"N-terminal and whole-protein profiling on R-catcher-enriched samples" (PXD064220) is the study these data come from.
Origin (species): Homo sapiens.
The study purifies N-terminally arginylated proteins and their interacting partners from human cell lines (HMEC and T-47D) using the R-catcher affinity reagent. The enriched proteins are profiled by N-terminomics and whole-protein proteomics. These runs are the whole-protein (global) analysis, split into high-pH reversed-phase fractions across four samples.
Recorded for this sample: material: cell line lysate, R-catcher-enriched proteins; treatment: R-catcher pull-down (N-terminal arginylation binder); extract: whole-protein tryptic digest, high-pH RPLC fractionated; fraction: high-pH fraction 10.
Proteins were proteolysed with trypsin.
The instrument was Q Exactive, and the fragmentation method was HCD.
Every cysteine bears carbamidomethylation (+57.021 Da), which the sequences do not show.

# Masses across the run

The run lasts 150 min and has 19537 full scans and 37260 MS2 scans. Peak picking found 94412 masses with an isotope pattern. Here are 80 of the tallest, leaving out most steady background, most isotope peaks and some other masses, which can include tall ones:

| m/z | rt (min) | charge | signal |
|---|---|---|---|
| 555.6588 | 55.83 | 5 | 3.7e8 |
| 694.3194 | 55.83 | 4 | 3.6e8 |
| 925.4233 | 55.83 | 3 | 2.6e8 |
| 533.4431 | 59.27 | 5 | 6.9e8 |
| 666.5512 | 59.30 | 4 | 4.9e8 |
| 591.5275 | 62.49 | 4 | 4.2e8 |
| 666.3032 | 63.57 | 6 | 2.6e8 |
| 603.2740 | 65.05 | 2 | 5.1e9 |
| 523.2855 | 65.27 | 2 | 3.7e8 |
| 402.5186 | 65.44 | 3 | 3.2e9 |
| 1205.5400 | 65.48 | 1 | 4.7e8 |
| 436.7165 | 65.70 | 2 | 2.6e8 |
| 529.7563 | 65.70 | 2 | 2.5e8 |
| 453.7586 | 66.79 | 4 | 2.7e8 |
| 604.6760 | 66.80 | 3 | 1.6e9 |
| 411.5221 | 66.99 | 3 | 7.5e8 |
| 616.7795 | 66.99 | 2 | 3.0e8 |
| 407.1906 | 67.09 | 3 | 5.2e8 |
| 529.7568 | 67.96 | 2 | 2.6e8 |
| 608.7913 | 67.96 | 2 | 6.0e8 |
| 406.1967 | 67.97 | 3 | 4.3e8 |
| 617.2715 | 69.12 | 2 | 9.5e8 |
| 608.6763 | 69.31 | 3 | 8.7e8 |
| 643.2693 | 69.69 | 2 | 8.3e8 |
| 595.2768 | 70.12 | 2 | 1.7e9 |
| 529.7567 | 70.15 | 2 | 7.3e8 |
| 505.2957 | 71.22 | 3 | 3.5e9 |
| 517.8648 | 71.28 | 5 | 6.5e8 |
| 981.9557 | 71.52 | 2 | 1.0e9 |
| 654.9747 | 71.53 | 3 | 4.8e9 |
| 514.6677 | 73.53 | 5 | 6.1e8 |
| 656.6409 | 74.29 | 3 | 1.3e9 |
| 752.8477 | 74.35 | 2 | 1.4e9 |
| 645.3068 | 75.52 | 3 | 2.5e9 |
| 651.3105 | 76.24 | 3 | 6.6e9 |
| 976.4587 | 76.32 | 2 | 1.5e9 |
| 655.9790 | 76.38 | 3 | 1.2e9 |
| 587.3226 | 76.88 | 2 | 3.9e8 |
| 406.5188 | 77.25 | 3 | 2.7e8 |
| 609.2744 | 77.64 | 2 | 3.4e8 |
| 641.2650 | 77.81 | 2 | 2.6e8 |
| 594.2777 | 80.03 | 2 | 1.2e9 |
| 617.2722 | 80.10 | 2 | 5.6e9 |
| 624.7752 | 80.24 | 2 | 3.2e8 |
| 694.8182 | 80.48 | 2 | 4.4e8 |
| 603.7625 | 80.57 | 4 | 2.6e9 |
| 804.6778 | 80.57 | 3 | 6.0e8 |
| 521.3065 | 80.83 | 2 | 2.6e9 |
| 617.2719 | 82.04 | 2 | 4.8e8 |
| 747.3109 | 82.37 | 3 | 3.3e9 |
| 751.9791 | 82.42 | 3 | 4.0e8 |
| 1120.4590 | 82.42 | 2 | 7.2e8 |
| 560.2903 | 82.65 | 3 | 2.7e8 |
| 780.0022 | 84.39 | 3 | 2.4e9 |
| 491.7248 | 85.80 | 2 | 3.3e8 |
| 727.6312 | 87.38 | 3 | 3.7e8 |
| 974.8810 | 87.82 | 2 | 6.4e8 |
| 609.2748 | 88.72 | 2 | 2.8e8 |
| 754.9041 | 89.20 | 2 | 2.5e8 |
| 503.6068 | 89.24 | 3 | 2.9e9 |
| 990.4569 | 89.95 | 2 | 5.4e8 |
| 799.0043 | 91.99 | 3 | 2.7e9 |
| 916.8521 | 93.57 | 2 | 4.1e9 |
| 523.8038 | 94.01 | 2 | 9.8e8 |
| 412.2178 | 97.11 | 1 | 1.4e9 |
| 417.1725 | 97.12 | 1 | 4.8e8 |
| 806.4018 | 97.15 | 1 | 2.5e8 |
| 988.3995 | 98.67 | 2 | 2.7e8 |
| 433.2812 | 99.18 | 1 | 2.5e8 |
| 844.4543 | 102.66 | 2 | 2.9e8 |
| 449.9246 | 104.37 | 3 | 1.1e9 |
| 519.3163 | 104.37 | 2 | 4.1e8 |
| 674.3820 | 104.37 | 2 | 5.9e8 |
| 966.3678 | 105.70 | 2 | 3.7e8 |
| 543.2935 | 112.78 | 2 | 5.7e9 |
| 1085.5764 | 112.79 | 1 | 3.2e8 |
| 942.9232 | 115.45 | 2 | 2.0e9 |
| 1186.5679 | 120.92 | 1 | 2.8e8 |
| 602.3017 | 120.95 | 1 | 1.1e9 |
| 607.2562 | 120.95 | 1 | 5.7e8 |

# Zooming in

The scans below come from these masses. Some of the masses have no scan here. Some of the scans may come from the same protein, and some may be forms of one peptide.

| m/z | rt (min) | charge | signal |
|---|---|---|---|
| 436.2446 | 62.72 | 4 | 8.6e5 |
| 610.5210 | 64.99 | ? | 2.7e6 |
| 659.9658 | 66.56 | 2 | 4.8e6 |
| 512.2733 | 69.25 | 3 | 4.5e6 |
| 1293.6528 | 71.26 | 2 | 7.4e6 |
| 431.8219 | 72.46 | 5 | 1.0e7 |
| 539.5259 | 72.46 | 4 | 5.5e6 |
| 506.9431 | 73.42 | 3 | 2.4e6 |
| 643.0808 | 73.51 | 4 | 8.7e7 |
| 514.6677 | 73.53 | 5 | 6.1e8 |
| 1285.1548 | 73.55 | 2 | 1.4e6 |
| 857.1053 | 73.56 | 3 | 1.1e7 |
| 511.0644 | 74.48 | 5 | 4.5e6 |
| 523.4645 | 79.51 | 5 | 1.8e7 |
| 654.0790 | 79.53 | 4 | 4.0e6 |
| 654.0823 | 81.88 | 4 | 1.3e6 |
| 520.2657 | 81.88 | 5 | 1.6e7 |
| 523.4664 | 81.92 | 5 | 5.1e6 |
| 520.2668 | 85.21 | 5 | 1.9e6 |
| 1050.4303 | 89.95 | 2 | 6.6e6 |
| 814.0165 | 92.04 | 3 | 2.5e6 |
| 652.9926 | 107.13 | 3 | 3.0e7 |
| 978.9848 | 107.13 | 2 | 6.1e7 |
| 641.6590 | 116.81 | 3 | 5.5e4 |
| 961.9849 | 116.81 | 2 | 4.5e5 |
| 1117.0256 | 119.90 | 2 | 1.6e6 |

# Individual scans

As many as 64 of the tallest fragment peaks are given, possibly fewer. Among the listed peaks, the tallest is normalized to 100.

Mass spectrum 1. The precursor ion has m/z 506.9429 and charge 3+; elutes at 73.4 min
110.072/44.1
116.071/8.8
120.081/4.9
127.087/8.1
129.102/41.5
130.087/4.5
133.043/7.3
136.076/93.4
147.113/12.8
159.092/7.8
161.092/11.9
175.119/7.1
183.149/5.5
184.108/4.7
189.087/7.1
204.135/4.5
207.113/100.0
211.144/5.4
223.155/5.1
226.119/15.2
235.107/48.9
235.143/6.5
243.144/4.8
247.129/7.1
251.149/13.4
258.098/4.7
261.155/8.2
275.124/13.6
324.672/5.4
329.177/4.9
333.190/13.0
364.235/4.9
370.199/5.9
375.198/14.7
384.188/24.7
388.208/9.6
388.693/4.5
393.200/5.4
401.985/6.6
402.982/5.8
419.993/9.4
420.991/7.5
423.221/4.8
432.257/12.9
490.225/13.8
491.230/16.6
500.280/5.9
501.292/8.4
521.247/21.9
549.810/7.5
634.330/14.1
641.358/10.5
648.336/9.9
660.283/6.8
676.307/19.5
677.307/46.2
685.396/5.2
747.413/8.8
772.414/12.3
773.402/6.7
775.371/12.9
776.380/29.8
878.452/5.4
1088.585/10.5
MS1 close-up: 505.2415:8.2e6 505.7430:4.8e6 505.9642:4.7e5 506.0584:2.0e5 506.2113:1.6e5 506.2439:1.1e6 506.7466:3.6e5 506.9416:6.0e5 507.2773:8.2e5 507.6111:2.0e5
Proposed sequence: TSNKPLMIIHHLD [secure]
Source protein: Anterior gradient protein 2 homolog (AGR2, O95994)
Annotated peaks: 207.113 is b4-H2O^2; 110.072 is immonium H; 384.188 is y3; 521.247 is y4; 634.330 is y5; 161.092 is a2; 641.358 is b6; 1088.585 is y9; 388.208 is internal-IHH; 747.413 is y6; 501.292 is internal-IIHH; 247.129 is y2; 189.087 is b2; 878.452 is y7; 364.235 is internal-IIH

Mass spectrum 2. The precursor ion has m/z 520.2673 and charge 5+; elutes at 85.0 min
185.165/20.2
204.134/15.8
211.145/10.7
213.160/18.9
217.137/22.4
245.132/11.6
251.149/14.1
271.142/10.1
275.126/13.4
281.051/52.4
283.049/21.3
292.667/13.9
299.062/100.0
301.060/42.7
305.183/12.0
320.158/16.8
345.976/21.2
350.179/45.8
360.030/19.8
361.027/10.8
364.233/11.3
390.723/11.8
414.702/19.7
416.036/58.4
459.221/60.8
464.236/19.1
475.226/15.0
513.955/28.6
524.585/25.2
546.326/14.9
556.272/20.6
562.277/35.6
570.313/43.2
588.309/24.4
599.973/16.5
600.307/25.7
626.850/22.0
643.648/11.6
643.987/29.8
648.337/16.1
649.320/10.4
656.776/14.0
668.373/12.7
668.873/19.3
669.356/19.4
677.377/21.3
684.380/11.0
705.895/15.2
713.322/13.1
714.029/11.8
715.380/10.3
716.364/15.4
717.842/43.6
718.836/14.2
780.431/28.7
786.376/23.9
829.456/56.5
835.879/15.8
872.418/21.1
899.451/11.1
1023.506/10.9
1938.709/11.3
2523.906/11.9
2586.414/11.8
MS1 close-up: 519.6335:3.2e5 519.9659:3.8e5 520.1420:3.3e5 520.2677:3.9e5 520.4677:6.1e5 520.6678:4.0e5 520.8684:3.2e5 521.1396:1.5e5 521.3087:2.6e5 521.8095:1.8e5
Proposed sequence: [+27.9949]-TSNKPLMIIHHLDECPHSQALK [outside chance]; else TSNK[+27.9949]PLMIIHHLDECPHSQALK [outside chance]; else TS[+27.9949]NKPLMIIHHLDECPHSQALK [outside chance]; else T[+27.9949]SNKPLMIIHHLDECPHSQALK [outside chance]
The fragments leave the site open.
Source protein: Anterior gradient protein 2 homolog (AGR2, O95994), if the peptide is right
Annotated peaks, assuming the first: 459.221 is b4; 717.842 is y12^2; 562.277 is y14^3; 780.431 is y7; 600.307 is y15^3 iso1; 524.585 is y13^3; 786.376 is y13^2; 556.272 is b5; 669.356 is b6; 599.973 is y15^3; 546.326 is y5; 390.723 is y7^2; 643.648 is y16^3; 364.233 is internal-IIH; 899.451 is y15^2; 649.320 is y11^2

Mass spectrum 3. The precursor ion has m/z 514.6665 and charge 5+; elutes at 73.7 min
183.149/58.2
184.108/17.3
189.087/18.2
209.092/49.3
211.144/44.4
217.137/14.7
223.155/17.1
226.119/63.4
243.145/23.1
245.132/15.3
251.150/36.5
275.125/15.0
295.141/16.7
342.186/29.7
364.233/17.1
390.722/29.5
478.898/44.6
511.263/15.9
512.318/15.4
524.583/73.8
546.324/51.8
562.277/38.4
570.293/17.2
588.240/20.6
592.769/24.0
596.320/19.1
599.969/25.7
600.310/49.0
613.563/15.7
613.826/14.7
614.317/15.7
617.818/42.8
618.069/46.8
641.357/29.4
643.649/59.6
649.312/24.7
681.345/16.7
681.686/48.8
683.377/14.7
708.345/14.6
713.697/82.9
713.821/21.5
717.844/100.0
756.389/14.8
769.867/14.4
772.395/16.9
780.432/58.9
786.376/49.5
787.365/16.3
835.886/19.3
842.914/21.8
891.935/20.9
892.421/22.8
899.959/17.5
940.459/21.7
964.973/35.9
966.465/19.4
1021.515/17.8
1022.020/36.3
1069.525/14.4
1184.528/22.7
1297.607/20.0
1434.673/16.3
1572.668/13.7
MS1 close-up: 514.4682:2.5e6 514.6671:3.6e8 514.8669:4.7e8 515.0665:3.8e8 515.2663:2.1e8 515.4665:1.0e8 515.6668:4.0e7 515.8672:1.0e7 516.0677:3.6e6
Against scan 1, the neutral mass is about 1050.49 Da heavier. Shared peaks include scan 1's b2 and b6. Shifted by that mass: scan 1's y2 to 1297.607 (y11 here), y3 to 1434.673 (y12 here).
Proposed sequence: TSNKPLMIIHHLDECPHSQALK [secure]
Source protein: Anterior gradient protein 2 homolog (AGR2, O95994)
Annotated peaks: 717.844 is y12^2; 713.697 is y18^3; 524.583 is y13^3; 643.649 is y16^3; 780.432 is y7; 183.149 is internal-PL-CO; 546.324 is y5; 786.376 is y13^2; 478.898 is y12^3; 211.144 is internal-PL; 562.277 is y14^3; 251.150 is internal-IH; 1022.020 is y17^2 iso1; 964.973 is y16^2; 342.186 is internal-PLM; 390.722 is y7^2; 641.357 is b6; 599.969 is y15^3; 649.312 is y11^2; 592.769 is y10^2; 243.145 is internal-NK; 1184.528 is y10; 842.914 is y14^2; 940.459 is y8; 1297.607 is y11; 189.087 is b2; 1021.515 is y17^2; 223.155 is internal-IH-CO; 364.233 is internal-IIH; 772.395 is b7; 681.345 is y17^3; 1434.673 is y12; 511.263 is precursor-NH3^5; 245.132 is internal-LM; 275.125 is internal-HH; 756.389 is y19^3; 217.137 is internal-LM-CO; 683.377 is y6

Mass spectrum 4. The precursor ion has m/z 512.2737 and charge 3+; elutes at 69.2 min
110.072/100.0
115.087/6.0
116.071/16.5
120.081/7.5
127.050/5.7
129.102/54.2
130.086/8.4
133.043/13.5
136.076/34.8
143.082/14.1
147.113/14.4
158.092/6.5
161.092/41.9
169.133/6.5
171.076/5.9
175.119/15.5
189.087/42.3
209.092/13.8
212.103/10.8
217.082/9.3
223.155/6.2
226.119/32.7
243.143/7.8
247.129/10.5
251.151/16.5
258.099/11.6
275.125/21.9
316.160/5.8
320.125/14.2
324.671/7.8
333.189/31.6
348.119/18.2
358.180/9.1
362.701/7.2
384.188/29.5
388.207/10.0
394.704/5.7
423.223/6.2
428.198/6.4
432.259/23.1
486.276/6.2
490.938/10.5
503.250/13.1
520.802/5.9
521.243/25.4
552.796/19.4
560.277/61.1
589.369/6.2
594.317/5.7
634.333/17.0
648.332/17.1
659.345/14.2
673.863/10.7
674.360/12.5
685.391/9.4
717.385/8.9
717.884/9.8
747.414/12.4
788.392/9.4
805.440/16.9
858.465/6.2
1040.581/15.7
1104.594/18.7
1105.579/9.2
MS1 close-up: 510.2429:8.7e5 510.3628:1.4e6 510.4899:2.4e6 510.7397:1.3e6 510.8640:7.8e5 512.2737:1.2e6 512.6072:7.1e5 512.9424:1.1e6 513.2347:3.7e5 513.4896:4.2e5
Compared with scan 1, the neutral mass is about 15.99 Da heavier. Recurring here: scan 1's b2, y2, y3, y4, y5 and y6. Shifted by that mass: that scan's y9 to 1104.594.
Proposed sequence: TSNKPLM[+15.9949]IIHHLD [secure]
Source protein: Anterior gradient protein 2 homolog (AGR2, O95994)
Annotated peaks: 110.072 is immonium H; 189.087 is b2; 161.092 is a2; 384.188 is y3; 521.243 is y4; 552.796 is y9^2; 1104.594 is y9; 634.333 is y5; 674.360 is y11^2 iso1; 747.414 is y6; 673.863 is y11^2; 490.938 is precursor-CH4SO^3; 247.129 is y2; 388.207 is internal-IHH; 717.884 is y12^2 iso1; 788.392 is b7; 358.180 is internal-PLM[+15.9949]; 717.385 is y12^2; 486.276 is internal-KPLM[+15.9949]; 171.076 is b2-H2O; 520.802 is y9-CH4SO^2; 394.704 is b7^2

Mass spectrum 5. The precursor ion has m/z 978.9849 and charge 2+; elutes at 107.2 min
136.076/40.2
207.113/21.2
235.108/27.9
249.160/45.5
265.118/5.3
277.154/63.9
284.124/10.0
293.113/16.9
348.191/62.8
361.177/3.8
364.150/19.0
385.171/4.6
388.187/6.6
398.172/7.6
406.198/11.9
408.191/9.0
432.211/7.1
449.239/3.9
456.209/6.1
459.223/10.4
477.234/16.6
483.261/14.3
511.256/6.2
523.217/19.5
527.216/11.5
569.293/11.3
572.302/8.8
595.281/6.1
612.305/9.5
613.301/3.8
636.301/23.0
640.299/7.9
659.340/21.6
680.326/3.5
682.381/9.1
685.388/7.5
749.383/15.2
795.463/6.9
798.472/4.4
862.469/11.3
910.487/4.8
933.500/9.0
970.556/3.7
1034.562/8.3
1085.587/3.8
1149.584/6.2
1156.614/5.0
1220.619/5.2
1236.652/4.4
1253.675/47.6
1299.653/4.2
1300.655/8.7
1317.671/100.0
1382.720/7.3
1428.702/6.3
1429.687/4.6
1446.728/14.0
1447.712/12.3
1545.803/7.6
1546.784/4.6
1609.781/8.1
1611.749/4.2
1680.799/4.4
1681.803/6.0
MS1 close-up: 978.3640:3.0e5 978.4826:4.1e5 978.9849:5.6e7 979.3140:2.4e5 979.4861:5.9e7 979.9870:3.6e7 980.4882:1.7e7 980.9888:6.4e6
Proposed sequence: LYAYEPADTALLLDNM[+15.9949]K [secure]
Source protein: Anterior gradient protein 2 homolog (AGR2, O95994)
Annotated peaks: 1317.671 is y12; 277.154 is b2; 348.191 is b3; 1253.675 is y12-CH4SO; 249.160 is a2; 136.076 is immonium Y; 235.108 is internal-YA; 636.301 is y5; 659.340 is y12^2; 207.113 is internal-YA-CO; 523.217 is y4; 364.150 is internal-AYE; 293.113 is internal-YE; 749.383 is y6; 483.261 is a4; 1446.728 is y13; 527.216 is internal-YAYE; 569.293 is internal-PADTAL; 862.469 is y7; 459.223 is y4-CH4SO; 284.124 is internal-PAD; 612.305 is a5; 933.500 is y8; 408.191 is y3; 572.302 is y5-CH4SO; 1300.655 is y12-NH3; 1034.562 is y9; 1609.781 is y14; 640.299 is b5; 398.172 is internal-YAY; 685.388 is y6-CH4SO; 1382.720 is y13-CH4SO; 1428.702 is y13-H2O; 511.256 is b4; 1149.584 is y10; 456.209 is internal-PADTA; 1681.803 is y15 iso1; 265.118 is internal-YE-CO; 1220.619 is y11; 1156.614 is y11-CH4SO; 385.171 is internal-PADT; 1429.687 is y13-NH3; 1680.799 is y15; 798.472 is y7-CH4SO; 1299.653 is y12-H2O; 1085.587 is y10-CH4SO; 970.556 is y9-CH4SO

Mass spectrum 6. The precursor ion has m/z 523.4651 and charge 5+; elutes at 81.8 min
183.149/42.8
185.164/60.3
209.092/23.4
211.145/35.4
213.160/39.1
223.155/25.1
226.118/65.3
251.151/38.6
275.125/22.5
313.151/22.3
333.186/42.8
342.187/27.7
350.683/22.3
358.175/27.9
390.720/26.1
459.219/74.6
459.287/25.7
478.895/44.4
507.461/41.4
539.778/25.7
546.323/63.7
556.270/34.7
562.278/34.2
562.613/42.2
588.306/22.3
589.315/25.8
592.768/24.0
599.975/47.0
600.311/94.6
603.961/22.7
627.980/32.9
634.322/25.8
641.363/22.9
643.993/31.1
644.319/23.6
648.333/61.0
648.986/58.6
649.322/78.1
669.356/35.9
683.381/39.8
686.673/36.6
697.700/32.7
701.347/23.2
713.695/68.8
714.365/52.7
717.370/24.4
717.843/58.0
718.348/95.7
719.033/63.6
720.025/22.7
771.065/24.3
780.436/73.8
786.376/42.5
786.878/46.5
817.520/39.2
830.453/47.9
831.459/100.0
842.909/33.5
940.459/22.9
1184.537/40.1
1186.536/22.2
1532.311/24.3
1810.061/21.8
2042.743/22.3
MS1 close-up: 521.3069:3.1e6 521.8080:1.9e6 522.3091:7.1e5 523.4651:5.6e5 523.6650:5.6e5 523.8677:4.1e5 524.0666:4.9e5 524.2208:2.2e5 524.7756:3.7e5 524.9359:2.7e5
Relative to scan 3, the neutral mass is about 43.99 Da heavier. Recurring here: that scan's y10^2, y11^2, y12^2, y12^3, y13^2, y14^2, y14^3 and y15^3.
Proposed sequence: [+27.9949]-TSNKPLM[+15.9949]IIHHLDECPHSQALK [favoured]; else TS[+27.9949]NKPLM[+15.9949]IIHHLDECPHSQALK [outside chance]; else T[+27.9949]SNKPLM[+15.9949]IIHHLDECPHSQALK [outside chance]
The fragments leave the site open.
Source protein: Anterior gradient protein 2 homolog (AGR2, O95994)
Annotated peaks, assuming the first: 718.348 is y12^2 iso1; 600.311 is y15^3 iso1; 649.322 is y11^2; 459.219 is b4; 780.436 is y7; 546.323 is y5; 719.033 is y18^3; 648.986 is y16^3; 717.843 is y12^2; 599.975 is y15^3; 786.878 is y13^2 iso1; 478.895 is y12^3; 333.186 is y6-H2O^2; 786.376 is y13^2; 562.613 is y14^3 iso1; 1184.537 is y10; 683.381 is y6; 686.673 is y17^3; 669.356 is b6; 556.270 is b5; 562.278 is y14^3; 842.909 is y14^2; 390.720 is y7^2; 459.287 is y4; 592.768 is y10^2; 644.319 is b16^3; 940.459 is y8; 641.363 is a6

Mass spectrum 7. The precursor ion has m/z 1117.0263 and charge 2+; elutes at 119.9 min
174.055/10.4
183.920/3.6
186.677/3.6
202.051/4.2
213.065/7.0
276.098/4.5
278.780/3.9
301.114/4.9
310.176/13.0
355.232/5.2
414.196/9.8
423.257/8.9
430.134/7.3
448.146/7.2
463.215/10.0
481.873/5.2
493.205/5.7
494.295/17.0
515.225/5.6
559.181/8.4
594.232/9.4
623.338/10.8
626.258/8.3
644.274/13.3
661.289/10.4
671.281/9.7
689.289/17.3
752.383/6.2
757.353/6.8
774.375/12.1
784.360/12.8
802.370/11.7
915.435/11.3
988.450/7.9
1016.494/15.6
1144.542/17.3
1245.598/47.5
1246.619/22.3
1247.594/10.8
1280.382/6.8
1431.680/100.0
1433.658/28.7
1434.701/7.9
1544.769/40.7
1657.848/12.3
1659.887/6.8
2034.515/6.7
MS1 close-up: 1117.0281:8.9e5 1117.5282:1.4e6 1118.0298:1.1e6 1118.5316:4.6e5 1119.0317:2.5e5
Proposed sequence: GW[+31.9898]GDQLIWTQTYEEALYK [probable]
Source protein: Anterior gradient protein 2 homolog (AGR2, O95994)
Annotated peaks: 1431.680 is y11; 1245.598 is y10; 1544.769 is y12; 689.289 is b6; 1144.542 is y9; 494.295 is y4; 1016.494 is y8; 310.176 is y2; 784.360 is b7-H2O; 1657.848 is y13; 774.375 is a7; 802.370 is b7; 915.435 is y7; 623.338 is y5; 661.289 is a6; 414.196 is internal-GDQL; 671.281 is b6-H2O; 423.257 is y3; 559.181 is b5-NH3; 988.450 is b8; 430.134 is b4-H2O; 448.146 is b4; 752.383 is y6; 355.232 is internal-QLI; 301.114 is internal-GDQ; 276.098 is b2

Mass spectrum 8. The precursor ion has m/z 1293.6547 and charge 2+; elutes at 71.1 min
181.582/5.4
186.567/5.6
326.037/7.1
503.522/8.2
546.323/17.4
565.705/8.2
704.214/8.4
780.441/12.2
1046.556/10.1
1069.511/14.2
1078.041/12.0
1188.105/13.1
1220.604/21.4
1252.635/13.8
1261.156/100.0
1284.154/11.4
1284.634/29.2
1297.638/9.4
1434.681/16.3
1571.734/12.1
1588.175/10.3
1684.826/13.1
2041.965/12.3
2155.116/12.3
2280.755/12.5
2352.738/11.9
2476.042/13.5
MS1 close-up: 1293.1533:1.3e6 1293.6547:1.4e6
Proposed sequence: TSNKPLM[+15.9949]IIHHLDECPHSQALK picked at isotope +1 [probable]
Source protein: Anterior gradient protein 2 homolog (AGR2, O95994)
Annotated peaks: 1261.156 is precursor-CH4SO^2; 1284.634 is precursor-NH3^2; 546.323 is y5; 1434.681 is y12; 1069.511 is y9; 1684.826 is y14; 2155.116 is y18; 780.441 is y7; 1571.734 is y13; 1078.041 is y18^2; 1284.154 is precursor-H2O^2; 1297.638 is y11

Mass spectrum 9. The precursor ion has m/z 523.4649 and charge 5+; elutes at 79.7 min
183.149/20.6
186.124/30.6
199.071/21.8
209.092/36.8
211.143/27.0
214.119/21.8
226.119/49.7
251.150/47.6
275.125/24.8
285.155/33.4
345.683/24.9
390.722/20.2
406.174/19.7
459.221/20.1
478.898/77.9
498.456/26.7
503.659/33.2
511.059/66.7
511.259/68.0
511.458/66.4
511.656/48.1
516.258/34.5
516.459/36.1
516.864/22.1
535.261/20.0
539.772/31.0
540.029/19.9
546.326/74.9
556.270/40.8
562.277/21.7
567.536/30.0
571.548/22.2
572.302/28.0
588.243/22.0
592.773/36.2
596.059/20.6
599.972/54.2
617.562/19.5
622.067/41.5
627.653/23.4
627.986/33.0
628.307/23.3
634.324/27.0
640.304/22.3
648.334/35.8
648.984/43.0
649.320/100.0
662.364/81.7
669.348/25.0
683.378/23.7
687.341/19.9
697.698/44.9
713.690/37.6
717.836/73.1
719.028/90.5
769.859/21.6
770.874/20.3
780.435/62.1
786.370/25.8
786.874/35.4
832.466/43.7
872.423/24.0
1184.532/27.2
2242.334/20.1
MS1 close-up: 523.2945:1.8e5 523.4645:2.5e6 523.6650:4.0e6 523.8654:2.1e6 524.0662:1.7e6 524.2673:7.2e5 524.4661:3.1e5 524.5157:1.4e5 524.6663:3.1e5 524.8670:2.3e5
Relative to scan 3, this peptide measures about 43.99 Da heavier. The peaks in common include scan 3's y10, y10^2, y11^2, y12^2, y12^3, y13^2, y14^3 and y15^3.
Proposed sequence: [+27.9949]-TSNKPLM[+15.9949]IIHHLDECPHSQALK [favoured]; else TS[+27.9949]NKPLM[+15.9949]IIHHLDECPHSQALK [outside chance]; else T[+27.9949]SNKPLM[+15.9949]IIHHLDECPHSQALK [outside chance]
The fragments leave the site open.
Source protein: Anterior gradient protein 2 homolog (AGR2, O95994)
Annotated peaks, assuming the first: 649.320 is y11^2; 719.028 is y18^3; 478.898 is y12^3; 546.326 is y5; 717.836 is y12^2; 780.435 is y7; 599.972 is y15^3; 648.984 is y16^3; 556.270 is b5; 592.773 is y10^2; 786.874 is y13^2 iso1; 1184.532 is y10; 634.324 is internal-PHSQAL; 786.370 is y13^2; 669.348 is b6; 683.378 is y6; 640.304 is y11-H2O^2; 199.071 is b2-H2O; 562.277 is y14^3; 390.722 is y7^2; 459.221 is b4; 535.261 is y9^2

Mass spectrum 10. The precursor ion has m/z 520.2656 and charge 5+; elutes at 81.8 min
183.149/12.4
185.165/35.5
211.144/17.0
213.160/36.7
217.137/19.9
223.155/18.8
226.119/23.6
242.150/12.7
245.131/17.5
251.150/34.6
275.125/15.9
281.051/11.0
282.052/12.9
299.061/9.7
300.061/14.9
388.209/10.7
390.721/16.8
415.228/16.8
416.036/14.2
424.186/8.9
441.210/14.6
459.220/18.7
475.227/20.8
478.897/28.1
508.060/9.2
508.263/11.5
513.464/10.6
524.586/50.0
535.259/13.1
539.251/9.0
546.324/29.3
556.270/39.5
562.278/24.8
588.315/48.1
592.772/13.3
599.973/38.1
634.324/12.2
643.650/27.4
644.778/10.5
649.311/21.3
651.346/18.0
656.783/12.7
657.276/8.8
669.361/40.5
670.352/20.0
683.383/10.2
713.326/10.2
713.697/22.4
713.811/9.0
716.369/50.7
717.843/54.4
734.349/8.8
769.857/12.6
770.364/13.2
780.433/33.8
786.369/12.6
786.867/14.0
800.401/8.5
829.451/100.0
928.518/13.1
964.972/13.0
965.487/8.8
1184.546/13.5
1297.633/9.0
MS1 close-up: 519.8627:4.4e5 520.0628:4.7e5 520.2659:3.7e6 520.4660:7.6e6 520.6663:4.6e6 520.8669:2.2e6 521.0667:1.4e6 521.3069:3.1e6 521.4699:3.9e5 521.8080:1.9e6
Against scan 3, the neutral mass is about 28.00 Da heavier. Recurring here: scan 3's y12^3, y13^2, y13^3, y14^3, y15^3, y16^2, y16^3 and y18^3. Moved by the same mass: scan 3's b6 to 669.361, b7 to 800.401.
Proposed sequence: [+27.9949]-TSNKPLMIIHHLDECPHSQALK [favoured]; else TSNK[+27.9949]PLMIIHHLDECPHSQALK [outside chance]
The fragments leave the site open.
Source protein: Anterior gradient protein 2 homolog (AGR2, O95994), if the peptide is right
Annotated peaks, assuming the first: 717.843 is y12^2; 524.586 is y13^3; 669.361 is b6; 556.270 is b5; 599.973 is y15^3; 251.150 is internal-IH; 780.433 is y7; 546.324 is y5; 478.897 is y12^3; 643.650 is y16^3; 562.278 is y14^3; 713.697 is y18^3; 649.311 is y11^2; 217.137 is internal-LM-CO; 223.155 is internal-IH-CO; 459.220 is b4; 651.346 is b6-H2O; 245.131 is internal-LM; 211.144 is internal-PL; 390.721 is y7^2; 275.125 is internal-HH; 441.210 is b4-H2O; 786.867 is y13^2 iso1; 1184.546 is y10; 592.772 is y10^2; 535.259 is y9^2; 964.972 is y16^2; 786.369 is y13^2; 183.149 is internal-PL-CO; 388.209 is internal-IHH; 683.383 is y6; 539.251 is b5-NH3; 1297.633 is y11; 800.401 is b7

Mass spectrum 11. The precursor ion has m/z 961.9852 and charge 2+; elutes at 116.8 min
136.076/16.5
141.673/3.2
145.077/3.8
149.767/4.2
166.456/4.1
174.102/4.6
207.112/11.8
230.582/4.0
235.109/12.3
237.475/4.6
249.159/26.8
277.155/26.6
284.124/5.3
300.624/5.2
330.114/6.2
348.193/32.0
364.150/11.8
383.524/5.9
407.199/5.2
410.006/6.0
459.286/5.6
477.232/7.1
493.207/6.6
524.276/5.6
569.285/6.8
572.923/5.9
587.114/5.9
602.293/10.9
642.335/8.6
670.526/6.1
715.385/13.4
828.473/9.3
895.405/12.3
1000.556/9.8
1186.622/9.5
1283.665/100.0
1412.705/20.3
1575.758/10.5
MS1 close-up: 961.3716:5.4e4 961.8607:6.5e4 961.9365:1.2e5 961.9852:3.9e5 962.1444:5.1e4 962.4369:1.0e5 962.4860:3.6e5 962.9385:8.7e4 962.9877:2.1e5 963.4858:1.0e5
Compared with scan 5, the neutral mass is about 34.00 Da lighter. Shared peaks include that scan's b2 and b3. Shifted by that mass: scan 5's y5 to 602.293, y6 to 715.385, y7 to 828.473, y9 to 1000.556, y11 to 1186.622.
Proposed sequence: LYAYEPADTALLLD[-18.0106]NMK [probable]
Source protein: Anterior gradient protein 2 homolog (AGR2, O95994)
Annotated peaks: 1283.665 is y12; 348.193 is b3; 249.159 is a2; 277.155 is b2; 1412.705 is y13; 136.076 is immonium Y; 715.385 is y6; 235.109 is internal-YA; 364.150 is internal-AYE; 207.112 is internal-YA-CO; 602.293 is y5; 1575.758 is y14; 1000.556 is y9; 1186.622 is y11; 828.473 is y7; 642.335 is y12^2; 284.124 is internal-PAD

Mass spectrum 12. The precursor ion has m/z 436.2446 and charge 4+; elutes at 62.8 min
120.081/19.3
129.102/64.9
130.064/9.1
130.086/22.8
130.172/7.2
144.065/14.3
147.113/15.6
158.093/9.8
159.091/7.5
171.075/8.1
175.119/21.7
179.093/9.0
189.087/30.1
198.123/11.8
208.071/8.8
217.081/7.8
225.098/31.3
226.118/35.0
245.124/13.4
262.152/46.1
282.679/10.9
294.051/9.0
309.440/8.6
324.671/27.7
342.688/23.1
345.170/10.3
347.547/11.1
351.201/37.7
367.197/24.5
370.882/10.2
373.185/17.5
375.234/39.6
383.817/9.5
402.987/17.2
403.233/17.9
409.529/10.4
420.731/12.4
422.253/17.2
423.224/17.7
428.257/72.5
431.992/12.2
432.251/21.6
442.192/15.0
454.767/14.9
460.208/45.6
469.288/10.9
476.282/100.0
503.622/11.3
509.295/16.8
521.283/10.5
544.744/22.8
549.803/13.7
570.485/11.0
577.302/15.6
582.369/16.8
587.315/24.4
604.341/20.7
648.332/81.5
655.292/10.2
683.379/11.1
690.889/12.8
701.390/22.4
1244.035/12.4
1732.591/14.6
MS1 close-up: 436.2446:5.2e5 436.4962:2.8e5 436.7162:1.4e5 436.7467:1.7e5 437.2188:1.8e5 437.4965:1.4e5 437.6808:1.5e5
Proposed sequence: DTKDSRPKLPQTLSR [secure]
Source protein: Anterior gradient protein 2 homolog (AGR2, O95994)
Annotated peaks: 476.282 is y4; 428.257 is y11^3; 262.152 is y2; 460.208 is b4; 375.234 is y3; 351.201 is y6^2; 226.118 is internal-PQ; 189.087 is a2; 587.315 is y5-NH3; 342.688 is y6-NH3^2; 701.390 is y6; 175.119 is y1; 604.341 is y5; 509.295 is y13^3; 442.192 is b4-H2O; 245.124 is y2-NH3; 690.889 is y12-NH3^2; 431.992 is precursor-NH3^4; 198.123 is internal-PQ-CO; 683.379 is y6-H2O; 469.288 is internal-SRPK; 521.283 is b9^2; 345.170 is b3; 158.093 is y1-NH3; 217.081 is b2

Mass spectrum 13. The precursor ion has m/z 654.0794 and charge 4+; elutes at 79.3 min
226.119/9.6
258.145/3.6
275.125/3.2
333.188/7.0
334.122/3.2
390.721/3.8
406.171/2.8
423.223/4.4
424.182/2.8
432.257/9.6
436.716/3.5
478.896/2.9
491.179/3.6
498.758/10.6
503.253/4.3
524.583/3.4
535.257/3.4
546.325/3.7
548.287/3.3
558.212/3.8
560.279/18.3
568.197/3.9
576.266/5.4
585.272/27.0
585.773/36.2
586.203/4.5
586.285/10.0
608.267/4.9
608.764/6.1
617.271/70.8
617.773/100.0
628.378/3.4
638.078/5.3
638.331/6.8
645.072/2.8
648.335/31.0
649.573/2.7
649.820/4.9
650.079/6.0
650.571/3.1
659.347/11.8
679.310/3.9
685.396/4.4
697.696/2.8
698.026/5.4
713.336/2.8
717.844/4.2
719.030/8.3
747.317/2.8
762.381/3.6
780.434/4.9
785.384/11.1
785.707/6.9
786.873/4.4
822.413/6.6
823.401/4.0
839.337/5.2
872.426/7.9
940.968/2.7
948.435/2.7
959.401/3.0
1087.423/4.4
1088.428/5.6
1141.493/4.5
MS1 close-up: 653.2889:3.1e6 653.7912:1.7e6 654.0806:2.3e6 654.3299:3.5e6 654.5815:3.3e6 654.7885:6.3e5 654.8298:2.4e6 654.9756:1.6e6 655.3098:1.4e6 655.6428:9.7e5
Proposed sequence: no reliable match

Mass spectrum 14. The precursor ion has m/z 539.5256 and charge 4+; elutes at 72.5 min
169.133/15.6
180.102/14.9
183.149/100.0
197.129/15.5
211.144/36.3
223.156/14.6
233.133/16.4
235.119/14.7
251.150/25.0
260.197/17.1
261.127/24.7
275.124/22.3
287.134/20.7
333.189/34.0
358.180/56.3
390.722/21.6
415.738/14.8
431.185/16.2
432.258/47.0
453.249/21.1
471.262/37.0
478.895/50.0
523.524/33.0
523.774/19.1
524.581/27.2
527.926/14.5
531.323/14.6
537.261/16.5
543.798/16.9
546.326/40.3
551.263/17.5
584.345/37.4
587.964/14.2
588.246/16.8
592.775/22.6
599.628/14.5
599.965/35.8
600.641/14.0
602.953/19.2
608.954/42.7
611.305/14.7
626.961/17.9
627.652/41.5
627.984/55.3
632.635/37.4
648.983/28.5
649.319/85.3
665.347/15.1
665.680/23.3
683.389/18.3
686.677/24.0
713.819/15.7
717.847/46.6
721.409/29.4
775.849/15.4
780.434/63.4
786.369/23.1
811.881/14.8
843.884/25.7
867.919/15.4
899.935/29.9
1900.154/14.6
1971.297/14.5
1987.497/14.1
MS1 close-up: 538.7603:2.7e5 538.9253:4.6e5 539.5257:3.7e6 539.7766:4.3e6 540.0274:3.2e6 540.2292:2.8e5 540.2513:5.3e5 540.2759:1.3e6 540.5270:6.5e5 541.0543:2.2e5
Compared with scan 3, the neutral mass is about 414.22 Da lighter. The peaks in common include scan 3's y7^2, y10^2, y11^2, y12^2, y12^3, y13^2, y13^3 and y15^3. Moved by the same mass: scan 3's b7 to 358.180 (b3 here).
Proposed sequence: PLM[+15.9949]IIHHLDECPHSQALK [secure]
Source protein: Anterior gradient protein 2 homolog (AGR2, O95994)
Annotated peaks: 183.149 is a2; 649.319 is y11^2; 780.434 is y7; 358.180 is b3; 478.895 is y12^3; 717.847 is y12^2; 608.954 is b15^3; 546.326 is y5; 584.345 is b5; 632.635 is b16^3; 471.262 is b4; 211.144 is b2; 599.965 is y15^3; 333.189 is y6-H2O^2; 523.524 is precursor-CH4SO^4; 721.409 is b6; 648.983 is y16^3; 524.581 is y13^3; 251.150 is internal-IH; 261.127 is internal-LM[+15.9949]; 686.677 is y17^3; 786.369 is y13^2; 592.775 is y10^2; 275.124 is internal-HH; 390.722 is y7^2; 453.249 is b4-H2O; 287.134 is internal-SQA; 523.774 is precursor-CH4SO^4 iso1; 683.389 is y6; 260.197 is y2; 543.798 is b9^2; 537.261 is b13^3; 233.133 is internal-LM[+15.9949]-CO; 235.119 is internal-PH; 223.156 is internal-IH-CO

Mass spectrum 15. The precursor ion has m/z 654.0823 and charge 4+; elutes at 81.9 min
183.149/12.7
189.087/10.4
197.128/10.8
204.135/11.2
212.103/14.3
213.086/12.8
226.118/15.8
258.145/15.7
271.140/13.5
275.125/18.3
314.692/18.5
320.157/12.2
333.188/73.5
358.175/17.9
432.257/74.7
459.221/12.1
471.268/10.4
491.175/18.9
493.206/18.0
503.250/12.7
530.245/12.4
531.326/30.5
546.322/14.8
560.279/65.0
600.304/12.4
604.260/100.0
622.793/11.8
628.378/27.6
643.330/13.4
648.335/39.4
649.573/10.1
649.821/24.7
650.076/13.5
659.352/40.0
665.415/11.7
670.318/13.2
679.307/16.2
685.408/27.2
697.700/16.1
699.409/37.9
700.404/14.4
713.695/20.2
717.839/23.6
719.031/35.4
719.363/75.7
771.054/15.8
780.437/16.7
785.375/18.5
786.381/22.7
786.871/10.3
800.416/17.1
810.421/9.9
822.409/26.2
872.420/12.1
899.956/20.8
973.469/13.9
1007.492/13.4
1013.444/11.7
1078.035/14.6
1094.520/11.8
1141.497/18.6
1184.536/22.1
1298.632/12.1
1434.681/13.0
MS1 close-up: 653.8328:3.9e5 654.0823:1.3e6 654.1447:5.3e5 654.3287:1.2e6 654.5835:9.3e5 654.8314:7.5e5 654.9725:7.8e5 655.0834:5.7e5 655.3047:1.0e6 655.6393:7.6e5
Proposed sequence: TSNK[+27.9949]PLM[+15.9949]IIHHLDECPHSQALK [outside chance]
Source protein: Anterior gradient protein 2 homolog (AGR2, O95994), if the peptide is right
Annotated peaks: 719.363 is y18^3 iso1; 333.188 is y6-H2O^2; 719.031 is y18^3; 649.821 is precursor-NH3^4; 717.839 is y12^2; 786.381 is y13^2; 1184.536 is y10; 785.375 is b20^3; 358.175 is internal-SNK[+27.9949]; 780.437 is y7; 771.054 is y19^3; 546.322 is y5; 1078.035 is y18^2; 650.076 is precursor-NH3^4 iso1; 1434.681 is y12; 459.221 is b4; 189.087 is b2; 649.573 is precursor-H2O^4

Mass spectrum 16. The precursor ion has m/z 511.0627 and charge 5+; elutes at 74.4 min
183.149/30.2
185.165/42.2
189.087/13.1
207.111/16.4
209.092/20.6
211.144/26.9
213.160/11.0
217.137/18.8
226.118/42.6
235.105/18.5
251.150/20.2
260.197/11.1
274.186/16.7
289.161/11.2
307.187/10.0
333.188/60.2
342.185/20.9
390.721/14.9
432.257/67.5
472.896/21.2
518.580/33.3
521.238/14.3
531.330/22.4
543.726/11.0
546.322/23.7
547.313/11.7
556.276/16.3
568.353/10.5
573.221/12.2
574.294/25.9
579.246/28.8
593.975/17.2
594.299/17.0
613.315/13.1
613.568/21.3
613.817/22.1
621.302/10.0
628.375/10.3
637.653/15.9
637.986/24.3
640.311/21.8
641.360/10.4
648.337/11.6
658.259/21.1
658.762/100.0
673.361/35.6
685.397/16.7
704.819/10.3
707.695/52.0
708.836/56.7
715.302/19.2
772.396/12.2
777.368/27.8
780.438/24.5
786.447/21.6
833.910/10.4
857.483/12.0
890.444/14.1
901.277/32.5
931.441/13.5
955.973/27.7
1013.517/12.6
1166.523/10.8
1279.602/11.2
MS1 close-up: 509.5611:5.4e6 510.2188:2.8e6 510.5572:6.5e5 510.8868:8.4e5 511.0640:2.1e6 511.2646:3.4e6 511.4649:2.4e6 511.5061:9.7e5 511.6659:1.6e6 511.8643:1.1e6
Against scan 3, this peptide measures about 18.02 Da lighter. The peaks in common include that scan's b2, b6, b7, y5, y7 and y7^2. Moved by the same mass, divided by the ion's charge: scan 3's y10 to 1166.523, y11 to 1279.602, y11^2 to 640.311, y12^2 to 708.836, y12^3 to 472.896.
Proposed sequence: TSNKPLMIIHHLD[-18.0106]ECPHSQALK [favoured]; else TSNKPLMIIHHLDE[-18.0106]CPHSQALK [outside chance]
The fragments leave the site open.
Source protein: Anterior gradient protein 2 homolog (AGR2, O95994)
Annotated peaks, assuming the first: 333.188 is y6-H2O^2; 708.836 is y12^2; 707.695 is y18^3; 518.580 is y13^3; 777.368 is y13^2; 955.973 is y16^2; 780.438 is y7; 637.986 is y16^3 iso1; 546.322 is y5; 640.311 is y11^2; 472.896 is y12^3; 342.185 is internal-PLM; 593.975 is y15^3; 207.111 is b4-H2O^2; 556.276 is y14^3; 637.653 is y16^3; 390.721 is y7^2; 890.444 is y15^2; 189.087 is b2; 772.396 is b7; 1279.602 is y11; 260.197 is y2; 1166.523 is y10; 568.353 is internal-PLMII; 833.910 is y14^2; 641.360 is b6

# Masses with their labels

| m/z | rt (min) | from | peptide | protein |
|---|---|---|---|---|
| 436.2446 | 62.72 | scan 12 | DTKDSRPKLPQTLSR | AGR2 |
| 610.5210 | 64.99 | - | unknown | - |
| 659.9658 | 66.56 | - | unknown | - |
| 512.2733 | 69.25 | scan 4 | TSNKPLM[+15.9949]IIHHLD | AGR2 |
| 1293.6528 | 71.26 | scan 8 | TSNKPLM[+15.9949]IIHHLDECPHSQALK picked at isotope +1 | AGR2 |
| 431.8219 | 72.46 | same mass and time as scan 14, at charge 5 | PLM[+15.9949]IIHHLDECPHSQALK | AGR2 |
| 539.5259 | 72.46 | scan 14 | PLM[+15.9949]IIHHLDECPHSQALK | AGR2 |
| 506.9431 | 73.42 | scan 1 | TSNKPLMIIHHLD | AGR2 |
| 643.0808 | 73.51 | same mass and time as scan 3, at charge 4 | TSNKPLMIIHHLDECPHSQALK | AGR2 |
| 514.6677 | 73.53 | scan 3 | TSNKPLMIIHHLDECPHSQALK | AGR2 |
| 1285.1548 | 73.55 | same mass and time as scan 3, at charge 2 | TSNKPLMIIHHLDECPHSQALK | AGR2 |
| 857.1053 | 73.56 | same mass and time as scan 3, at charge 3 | TSNKPLMIIHHLDECPHSQALK | AGR2 |
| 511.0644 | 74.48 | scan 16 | TSNKPLMIIHHLD[-18.0106]ECPHSQALK (site uncertain) | AGR2 |
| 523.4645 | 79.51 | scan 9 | [+27.9949]-TSNKPLM[+15.9949]IIHHLDECPHSQALK (site uncertain) | AGR2 |
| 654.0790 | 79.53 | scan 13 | unknown | - |
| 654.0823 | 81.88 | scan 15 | TSNK[+27.9949]PLM[+15.9949]IIHHLDECPHSQALK (only a guess) | AGR2, if the peptide is right |
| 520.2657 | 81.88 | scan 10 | [+27.9949]-TSNKPLMIIHHLDECPHSQALK (uncertain) | AGR2, if the peptide is right |
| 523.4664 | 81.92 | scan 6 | [+27.9949]-TSNKPLM[+15.9949]IIHHLDECPHSQALK (site uncertain) | AGR2 |
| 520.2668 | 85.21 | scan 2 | [+27.9949]-TSNKPLMIIHHLDECPHSQALK (only a guess) | AGR2, if the peptide is right |
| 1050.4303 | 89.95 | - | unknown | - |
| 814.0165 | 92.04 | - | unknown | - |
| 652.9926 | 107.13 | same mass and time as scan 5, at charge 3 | LYAYEPADTALLLDNM[+15.9949]K | AGR2 |
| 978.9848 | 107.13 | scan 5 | LYAYEPADTALLLDNM[+15.9949]K | AGR2 |
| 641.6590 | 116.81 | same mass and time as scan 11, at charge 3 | LYAYEPADTALLLD[-18.0106]NMK | AGR2 |
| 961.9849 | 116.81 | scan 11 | LYAYEPADTALLLD[-18.0106]NMK | AGR2 |
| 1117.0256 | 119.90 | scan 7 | GW[+31.9898]GDQLIWTQTYEEALYK | AGR2 |

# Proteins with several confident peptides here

- Scans 1, 3, 4, 5, 6, 7, 8, 9, 11, 12, 14 and 16: 6 peptides of Anterior gradient protein 2 homolog (AGR2, O95994). These scans cover residues 32-64, 67-88 and 149-165 of its 175 residues. Scans 2, 10 and 15 may belong here too.